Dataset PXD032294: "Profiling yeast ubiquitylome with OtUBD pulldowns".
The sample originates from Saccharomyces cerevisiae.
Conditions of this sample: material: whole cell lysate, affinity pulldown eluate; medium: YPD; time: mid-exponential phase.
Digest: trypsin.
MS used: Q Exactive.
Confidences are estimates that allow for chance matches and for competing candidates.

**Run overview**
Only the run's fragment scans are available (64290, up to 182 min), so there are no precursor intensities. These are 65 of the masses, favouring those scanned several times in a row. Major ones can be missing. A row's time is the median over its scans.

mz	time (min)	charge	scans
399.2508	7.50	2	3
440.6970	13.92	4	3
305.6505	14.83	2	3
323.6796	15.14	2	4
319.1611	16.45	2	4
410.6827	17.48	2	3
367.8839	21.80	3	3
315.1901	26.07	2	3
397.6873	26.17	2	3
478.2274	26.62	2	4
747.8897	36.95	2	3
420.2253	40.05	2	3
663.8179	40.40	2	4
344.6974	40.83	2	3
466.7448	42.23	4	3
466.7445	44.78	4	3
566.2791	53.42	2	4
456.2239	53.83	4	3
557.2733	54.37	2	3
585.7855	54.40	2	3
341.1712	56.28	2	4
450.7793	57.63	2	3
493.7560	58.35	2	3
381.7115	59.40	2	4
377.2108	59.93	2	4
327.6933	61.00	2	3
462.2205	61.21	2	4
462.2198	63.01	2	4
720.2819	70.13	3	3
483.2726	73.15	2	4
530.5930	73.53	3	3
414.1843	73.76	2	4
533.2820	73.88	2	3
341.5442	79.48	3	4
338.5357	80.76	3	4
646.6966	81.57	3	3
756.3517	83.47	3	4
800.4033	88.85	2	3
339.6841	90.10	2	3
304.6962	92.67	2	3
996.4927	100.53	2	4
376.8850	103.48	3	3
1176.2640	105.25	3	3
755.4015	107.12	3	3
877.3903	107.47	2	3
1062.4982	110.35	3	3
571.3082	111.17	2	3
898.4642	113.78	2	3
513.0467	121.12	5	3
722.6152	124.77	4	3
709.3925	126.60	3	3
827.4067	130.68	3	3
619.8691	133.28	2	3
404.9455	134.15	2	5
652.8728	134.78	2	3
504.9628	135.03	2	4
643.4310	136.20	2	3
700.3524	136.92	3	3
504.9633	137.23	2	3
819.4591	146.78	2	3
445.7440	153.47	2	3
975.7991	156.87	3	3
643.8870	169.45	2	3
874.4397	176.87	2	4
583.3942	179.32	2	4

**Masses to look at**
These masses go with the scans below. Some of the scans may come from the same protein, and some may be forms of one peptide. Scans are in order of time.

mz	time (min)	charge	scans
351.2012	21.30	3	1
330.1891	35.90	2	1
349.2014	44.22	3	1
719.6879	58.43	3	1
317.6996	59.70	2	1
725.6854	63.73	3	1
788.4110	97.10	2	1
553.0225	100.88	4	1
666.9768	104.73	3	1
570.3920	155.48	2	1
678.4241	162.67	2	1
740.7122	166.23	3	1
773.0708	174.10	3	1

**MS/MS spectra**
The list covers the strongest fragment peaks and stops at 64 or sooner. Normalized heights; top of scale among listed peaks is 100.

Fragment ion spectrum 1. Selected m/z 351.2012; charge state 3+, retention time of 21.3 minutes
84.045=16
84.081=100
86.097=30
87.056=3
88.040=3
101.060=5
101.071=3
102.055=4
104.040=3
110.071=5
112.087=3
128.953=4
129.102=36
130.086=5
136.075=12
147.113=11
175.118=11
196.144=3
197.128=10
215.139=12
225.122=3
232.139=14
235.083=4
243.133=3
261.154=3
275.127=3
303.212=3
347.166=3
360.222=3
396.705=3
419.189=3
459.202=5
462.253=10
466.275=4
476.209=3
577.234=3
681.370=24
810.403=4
Matched peaks: 175.118 (y1); 303.212 (y2); 466.275 (y3); 681.370 (y5); 810.403 (y6); 462.253 (y7^2); 396.705 (y6-H2O^2); 84.045 (imm E-H2O); 84.081 (imm K-NH3); 86.097 (imm L/I); 101.071 (imm Q); 102.055 (imm E); 112.087 (imm R-NH3); 136.075 (imm Y)
First choice: KLESQYKR
How sure: 0.99
Protein: E3 ubiquitin-protein ligase listerin (RKR1, Q04781)

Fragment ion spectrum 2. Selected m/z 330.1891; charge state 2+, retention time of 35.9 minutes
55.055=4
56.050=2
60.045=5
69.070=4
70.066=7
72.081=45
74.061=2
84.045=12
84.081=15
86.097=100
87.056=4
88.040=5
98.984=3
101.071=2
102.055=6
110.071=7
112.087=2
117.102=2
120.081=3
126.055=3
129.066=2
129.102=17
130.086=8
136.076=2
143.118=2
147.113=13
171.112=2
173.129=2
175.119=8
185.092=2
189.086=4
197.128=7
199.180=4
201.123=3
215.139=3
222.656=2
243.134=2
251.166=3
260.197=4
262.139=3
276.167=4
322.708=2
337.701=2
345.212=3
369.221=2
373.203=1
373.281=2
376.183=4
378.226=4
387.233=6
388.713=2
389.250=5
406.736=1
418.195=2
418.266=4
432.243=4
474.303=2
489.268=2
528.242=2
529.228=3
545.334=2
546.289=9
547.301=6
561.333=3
Matched peaks: 147.113 (y1); 489.268 (y5); 546.289 (y6); 171.112 (b2); 129.102 (y1-H2O); 130.086 (y1-NH3); 143.118 (a2); 84.045 (imm E-H2O); 84.081 (imm K-NH3); 86.097 (imm L/I); 102.055 (imm E)
First choice: IGAAAEK
How sure: 0.35
Protein: SAGA complex subunit SGF73 (SGF73, P53165), if the peptide is right

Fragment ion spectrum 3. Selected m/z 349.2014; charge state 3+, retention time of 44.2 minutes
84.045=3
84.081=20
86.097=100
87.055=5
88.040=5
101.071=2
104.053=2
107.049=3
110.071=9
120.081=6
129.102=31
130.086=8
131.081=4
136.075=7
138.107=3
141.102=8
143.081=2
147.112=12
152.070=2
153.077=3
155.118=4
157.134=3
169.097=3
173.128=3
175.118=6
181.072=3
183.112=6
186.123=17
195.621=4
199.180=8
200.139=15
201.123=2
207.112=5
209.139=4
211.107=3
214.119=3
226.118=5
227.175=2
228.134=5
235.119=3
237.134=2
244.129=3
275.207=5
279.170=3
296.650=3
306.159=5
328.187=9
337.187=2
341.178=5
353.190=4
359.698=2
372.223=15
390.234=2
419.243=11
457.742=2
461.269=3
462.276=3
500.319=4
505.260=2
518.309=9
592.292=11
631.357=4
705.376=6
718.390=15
Matched peaks: 147.112 (y1); 275.207 (y2); 138.107 (y2^2); 390.234 (y3); 195.621 (y3^2); 505.260 (y4); 592.292 (y5); 296.650 (y5^2); 705.376 (y6); 353.190 (y6^2); 228.134 (b2); 129.102 (y1-H2O); 130.086 (y1-NH3); 372.223 (y3-H2O); 244.129 (y4-H2O^2); 211.107 (b2-NH3); 87.055 (a1); 200.139 (a2); 173.128 (internal-LS-CO); 183.112 (internal-LS-H2O); 199.180 (internal-II-CO); 201.123 (internal-LS); 227.175 (internal-II); 84.081 (imm K-NH3); 86.097 (imm L/I); 88.040 (imm D)
First choice: NIILSDDKK
How sure: 0.99
Protein: Protein HGH1 (HGH1, P48362)

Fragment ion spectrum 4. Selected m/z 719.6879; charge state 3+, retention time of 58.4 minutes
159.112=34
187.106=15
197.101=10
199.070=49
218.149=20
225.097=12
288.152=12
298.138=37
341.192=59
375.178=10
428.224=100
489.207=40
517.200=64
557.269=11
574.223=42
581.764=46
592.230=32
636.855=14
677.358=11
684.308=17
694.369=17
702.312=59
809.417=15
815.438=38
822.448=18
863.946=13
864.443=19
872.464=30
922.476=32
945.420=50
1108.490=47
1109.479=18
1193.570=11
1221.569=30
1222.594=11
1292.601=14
Matched peaks: -
First choice: unknown

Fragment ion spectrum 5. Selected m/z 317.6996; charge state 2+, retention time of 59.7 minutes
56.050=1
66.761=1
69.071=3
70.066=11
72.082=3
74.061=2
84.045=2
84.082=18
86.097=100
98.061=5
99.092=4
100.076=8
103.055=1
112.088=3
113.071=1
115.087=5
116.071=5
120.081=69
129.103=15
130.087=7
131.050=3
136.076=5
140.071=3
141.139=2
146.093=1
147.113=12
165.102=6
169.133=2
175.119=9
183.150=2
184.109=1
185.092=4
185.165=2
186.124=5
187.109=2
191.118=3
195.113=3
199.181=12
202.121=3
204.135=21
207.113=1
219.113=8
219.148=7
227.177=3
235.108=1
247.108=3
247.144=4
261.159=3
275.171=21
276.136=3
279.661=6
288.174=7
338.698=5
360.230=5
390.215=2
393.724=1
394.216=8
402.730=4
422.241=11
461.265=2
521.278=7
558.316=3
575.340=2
Matched peaks: -
First choice: unassigned

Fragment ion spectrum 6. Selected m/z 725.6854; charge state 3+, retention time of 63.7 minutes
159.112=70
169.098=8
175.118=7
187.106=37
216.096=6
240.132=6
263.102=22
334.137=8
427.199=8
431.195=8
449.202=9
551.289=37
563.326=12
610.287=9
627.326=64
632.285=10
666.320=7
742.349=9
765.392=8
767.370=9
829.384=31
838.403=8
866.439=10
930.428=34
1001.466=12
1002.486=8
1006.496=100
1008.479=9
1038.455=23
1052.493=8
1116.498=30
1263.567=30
Matched peaks: 175.118 (y1); 551.289 (y5); 666.320 (y6); 767.370 (y7); 838.403 (y8); 1006.496 (y10); 610.287 (b6); 1038.455 (b11-H2O); 240.132 (internal-PAA)
First choice: SHANTVGSQSSIPAATN[+0.9840]GVGYR
How sure: 0.90
Protein: Nitrogen permease regulator 3 (NPR3, P38742)

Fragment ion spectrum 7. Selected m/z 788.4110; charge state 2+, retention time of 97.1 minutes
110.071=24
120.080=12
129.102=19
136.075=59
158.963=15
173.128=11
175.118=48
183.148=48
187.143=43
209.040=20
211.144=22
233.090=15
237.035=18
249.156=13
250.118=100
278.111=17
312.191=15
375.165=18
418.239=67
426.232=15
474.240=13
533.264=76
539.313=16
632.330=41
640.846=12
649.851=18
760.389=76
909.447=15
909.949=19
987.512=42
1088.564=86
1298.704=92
Matched peaks: 175.118 (y1); 418.239 (y4); 533.264 (y5); 632.330 (y6); 760.389 (y7); 987.512 (y9); 1088.564 (y10); 1298.704 (y12); 649.851 (y12^2); 278.111 (b2); 375.165 (b3); 640.846 (y12-H2O^2); 250.118 (a2); 183.148 (internal-PL-CO); 211.144 (internal-PL); 312.191 (internal-PLT); 426.232 (internal-PLTN); 539.313 (internal-PLTNI); 136.075 (imm Y)
First choice: NYPLTNIQVN[+0.9840]GVSR
How sure: 0.99
Protein: E3 ubiquitin-protein ligase listerin (RKR1, Q04781)

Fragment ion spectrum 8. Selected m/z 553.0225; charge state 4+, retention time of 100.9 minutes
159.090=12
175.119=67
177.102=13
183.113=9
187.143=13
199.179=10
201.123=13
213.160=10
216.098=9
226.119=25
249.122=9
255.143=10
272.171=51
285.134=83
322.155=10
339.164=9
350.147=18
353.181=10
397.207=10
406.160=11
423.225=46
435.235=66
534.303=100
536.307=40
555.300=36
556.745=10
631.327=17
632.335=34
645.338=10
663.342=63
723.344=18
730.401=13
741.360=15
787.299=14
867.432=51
Matched peaks: 175.119 (y1); 272.171 (y2); 435.235 (y3); 534.303 (y4); 663.342 (y5); 867.432 (y7); 285.134 (b2); 787.299 (b7); 255.143 (y2-NH3); 645.338 (y5-H2O); 556.745 (b10-H2O^2); 213.160 (internal-IV); 216.098 (internal-NT)
First choice: FHASDNDKNTIVGFEVYPR
How sure: 0.90
Protein: Transmembrane 9 superfamily member 3 (TMN3, P40071)

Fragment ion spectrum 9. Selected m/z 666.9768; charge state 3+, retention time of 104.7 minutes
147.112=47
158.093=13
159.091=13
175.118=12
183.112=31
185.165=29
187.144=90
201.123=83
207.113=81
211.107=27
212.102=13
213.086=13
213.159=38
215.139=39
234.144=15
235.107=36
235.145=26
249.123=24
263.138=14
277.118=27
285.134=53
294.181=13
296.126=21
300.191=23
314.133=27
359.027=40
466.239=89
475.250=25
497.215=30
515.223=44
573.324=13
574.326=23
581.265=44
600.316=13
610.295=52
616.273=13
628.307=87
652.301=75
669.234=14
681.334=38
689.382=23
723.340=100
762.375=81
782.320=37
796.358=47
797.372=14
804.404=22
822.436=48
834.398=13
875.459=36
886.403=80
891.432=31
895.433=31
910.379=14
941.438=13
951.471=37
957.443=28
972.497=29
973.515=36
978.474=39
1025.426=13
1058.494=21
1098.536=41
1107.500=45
Matched peaks: 147.112 (y1); 234.144 (y2); 681.334 (y5); 796.358 (y6); 895.433 (y7); 1058.494 (y8); 285.134 (b2); 515.223 (b4); 628.307 (b5); 941.438 (b8); 497.215 (b4-H2O); 610.295 (b5-H2O); 600.316 (a5); 296.126 (internal-PSE-H2O); 314.133 (internal-PSE)
First choice: HFETIPSEYVDYHFSK
How sure: 0.99
Protein: Phospholipid-transporting ATPase accessory subunit CRF1 (YNR048W, P53740)

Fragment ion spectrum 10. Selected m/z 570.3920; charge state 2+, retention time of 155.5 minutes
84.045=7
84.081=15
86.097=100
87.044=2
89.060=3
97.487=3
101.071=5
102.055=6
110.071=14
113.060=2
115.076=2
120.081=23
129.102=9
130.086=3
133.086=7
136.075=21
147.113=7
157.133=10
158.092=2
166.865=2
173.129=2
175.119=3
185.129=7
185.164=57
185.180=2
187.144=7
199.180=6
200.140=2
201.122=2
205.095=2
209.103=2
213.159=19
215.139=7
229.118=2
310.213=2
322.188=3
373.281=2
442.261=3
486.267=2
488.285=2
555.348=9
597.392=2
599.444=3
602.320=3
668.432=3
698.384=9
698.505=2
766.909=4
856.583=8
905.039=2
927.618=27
Matched peaks: 147.113 (y1); 373.281 (y3); 599.444 (y5); 698.505 (y6); 856.583 (y8); 927.618 (y9); 213.159 (b2); 442.261 (b5); 129.102 (y1-H2O); 130.086 (y1-NH3); 185.164 (a2); 157.133 (internal-IA-CO); 185.129 (internal-IA); 84.081 (imm K-NH3); 86.097 (imm L/I)
First choice: VIASAVLLLIK
How sure: 0.99
Protein: E3 ubiquitin-protein ligase listerin (RKR1, Q04781)

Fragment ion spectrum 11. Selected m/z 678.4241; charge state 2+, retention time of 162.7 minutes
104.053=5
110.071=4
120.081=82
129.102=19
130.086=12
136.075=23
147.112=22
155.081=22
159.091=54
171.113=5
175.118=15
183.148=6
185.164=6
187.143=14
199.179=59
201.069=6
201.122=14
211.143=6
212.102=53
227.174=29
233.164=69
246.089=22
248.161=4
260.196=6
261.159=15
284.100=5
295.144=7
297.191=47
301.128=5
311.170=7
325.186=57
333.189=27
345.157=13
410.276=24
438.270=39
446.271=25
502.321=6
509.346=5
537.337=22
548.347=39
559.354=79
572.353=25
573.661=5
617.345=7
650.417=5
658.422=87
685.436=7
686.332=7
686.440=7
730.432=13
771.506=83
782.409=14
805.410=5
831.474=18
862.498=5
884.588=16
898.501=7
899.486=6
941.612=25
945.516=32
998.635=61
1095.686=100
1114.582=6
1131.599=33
Matched peaks: 175.118 (y1); 333.189 (y3); 446.271 (y4); 559.354 (y5); 658.422 (y6); 771.506 (y7); 884.588 (y8); 941.612 (y9); 998.635 (y10); 1095.686 (y11); 548.347 (y11^2); 261.159 (b2); 233.164 (a2); 155.081 (internal-PG); 171.113 (internal-GL); 183.148 (internal-LP-CO); 211.143 (internal-LP); 212.102 (internal-PGG); 325.186 (internal-LPGG); 438.270 (internal-PGGLL); 537.337 (internal-PGGLLV); 120.081 (imm F)
First choice: FLPGGLLVILGTR
How sure: 0.99
Protein: U3 small nucleolar RNA-associated protein 12 (DIP2, Q12220)
Further peaks fit a co-eluting peptide: LLWNTLDELLK, charge 2, m/z 679.39; its peaks: 147.112 (y1); 227.174 (b2); 260.196 (y2); 502.321 (y4); 617.345 (y5); 730.432 (y6); 831.474 (y7); 1131.599 (y9)

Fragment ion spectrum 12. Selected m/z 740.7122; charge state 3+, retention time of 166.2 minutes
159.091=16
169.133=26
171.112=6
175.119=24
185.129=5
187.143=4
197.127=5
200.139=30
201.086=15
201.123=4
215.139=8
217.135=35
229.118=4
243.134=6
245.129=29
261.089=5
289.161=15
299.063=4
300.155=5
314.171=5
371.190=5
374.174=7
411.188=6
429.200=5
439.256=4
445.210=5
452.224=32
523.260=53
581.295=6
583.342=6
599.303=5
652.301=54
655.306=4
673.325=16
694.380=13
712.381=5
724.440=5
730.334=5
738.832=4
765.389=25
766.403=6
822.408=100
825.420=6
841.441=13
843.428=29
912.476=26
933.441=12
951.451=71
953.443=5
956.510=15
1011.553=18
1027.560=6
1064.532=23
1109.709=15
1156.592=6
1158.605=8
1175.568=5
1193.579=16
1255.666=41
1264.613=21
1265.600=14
Matched peaks: 175.119 (y1); 289.161 (y2); 452.224 (y3); 523.260 (y4); 652.301 (y5); 765.389 (y6); 822.408 (y7); 951.451 (y8); 1064.532 (y9); 1193.579 (y10); 1264.613 (y11); 245.129 (b2); 374.174 (b3); 445.210 (b4); 673.325 (b6); 843.428 (b8); 956.510 (b9); 1156.592 (b11); 933.441 (y8-H2O); 1175.568 (y10-H2O); 655.306 (b6-H2O); 825.420 (b8-H2O); 217.135 (a2); 171.112 (internal-LG); 185.129 (internal-AL); 201.086 (internal-EA); 201.123 (internal-LD-CO); 215.139 (internal-EI-CO); 229.118 (internal-LD); 243.134 (internal-EI); 261.089 (internal-ME); 300.155 (internal-ALD); 314.171 (internal-EAL); 371.190 (internal-GIAE); 429.200 (internal-EALD)
First choice: LMEALDLGIAEIEGLEAYNR
How sure: 0.99
Protein: U3 small nucleolar RNA-associated protein 12 (DIP2, Q12220)

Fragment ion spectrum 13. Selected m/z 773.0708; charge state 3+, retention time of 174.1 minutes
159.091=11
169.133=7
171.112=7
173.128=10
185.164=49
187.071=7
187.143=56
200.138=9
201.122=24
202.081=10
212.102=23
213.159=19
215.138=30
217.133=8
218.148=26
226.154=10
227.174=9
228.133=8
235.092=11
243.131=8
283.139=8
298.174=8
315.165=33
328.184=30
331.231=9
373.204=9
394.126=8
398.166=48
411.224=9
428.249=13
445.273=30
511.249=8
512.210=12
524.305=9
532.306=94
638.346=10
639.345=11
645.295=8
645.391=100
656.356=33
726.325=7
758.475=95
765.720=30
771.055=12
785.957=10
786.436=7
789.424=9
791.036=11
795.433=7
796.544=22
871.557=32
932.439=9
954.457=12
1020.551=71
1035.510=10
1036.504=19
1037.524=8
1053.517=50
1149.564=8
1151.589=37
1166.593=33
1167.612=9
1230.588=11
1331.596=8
Matched peaks: 218.148 (y2); 331.231 (y3); 445.273 (y4); 532.306 (y5); 645.391 (y6); 758.475 (y7); 871.557 (y8); 1020.551 (y9); 1151.589 (y10); 213.159 (b2); 328.184 (b3); 656.356 (b6); 1053.517 (b10); 1166.593 (b11); 200.138 (y2-H2O); 201.122 (y2-NH3); 428.249 (y4-NH3); 524.305 (b5-H2O); 638.346 (b6-H2O); 1035.510 (b10-H2O); 1149.564 (b11-NH3); 185.164 (a2); 187.071 (internal-AD); 187.143 (internal-LT-CO); 202.081 (internal-SN); 212.102 (internal-NP); 215.138 (internal-LT); 227.174 (internal-IL); 228.133 (internal-NL); 283.139 (internal-PNA); 315.165 (internal-LSN); 394.126 (internal-IMC[+45.9877]); 398.166 (internal-PNAD); 511.249 (internal-PNADI)
First choice: IVDLTNPNADIMC[+45.9877]ILLSNLAK
How sure: 0.99
Protein: Protein HGH1 (HGH1, P48362)

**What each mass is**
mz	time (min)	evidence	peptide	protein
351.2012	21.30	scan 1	KLESQYKR	RKR1
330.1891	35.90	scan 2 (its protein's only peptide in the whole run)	IGAAAEK (only a guess)	SGF73, if the peptide is right (rests on one peptide)
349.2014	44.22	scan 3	NIILSDDKK	HGH1
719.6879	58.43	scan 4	unlabelled	-
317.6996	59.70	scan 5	unlabelled	-
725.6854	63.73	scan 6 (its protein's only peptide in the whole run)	SHANTVGSQSSIPAATN[+0.9840]GVGYR	NPR3 (rests on one peptide)
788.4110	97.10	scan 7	NYPLTNIQVN[+0.9840]GVSR	RKR1
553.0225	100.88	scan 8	FHASDNDKNTIVGFEVYPR	TMN3
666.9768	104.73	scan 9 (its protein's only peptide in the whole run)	HFETIPSEYVDYHFSK	YNR048W (rests on one peptide)
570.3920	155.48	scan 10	VIASAVLLLIK	RKR1
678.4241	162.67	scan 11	FLPGGLLVILGTR	DIP2
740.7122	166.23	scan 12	LMEALDLGIAEIEGLEAYNR	DIP2
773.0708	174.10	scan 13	IVDLTNPNADIMC[+45.9877]ILLSNLAK	HGH1

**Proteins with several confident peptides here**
- Scans 1, 7 and 10: 3 peptides of E3 ubiquitin-protein ligase listerin (RKR1, Q04781). These scans cover residues 211-221, 1166-1173 and 1448-1461 of its 1562 residues.
- Scans 3 and 13: 2 peptides of Protein HGH1 (HGH1, P48362). These scans cover residues 83-91 and 100-120 of its 394 residues.
- Scans 11 and 12: 2 peptides of U3 small nucleolar RNA-associated protein 12 (DIP2, Q12220). These scans cover residues 438-450 and 752-771 of its 943 residues.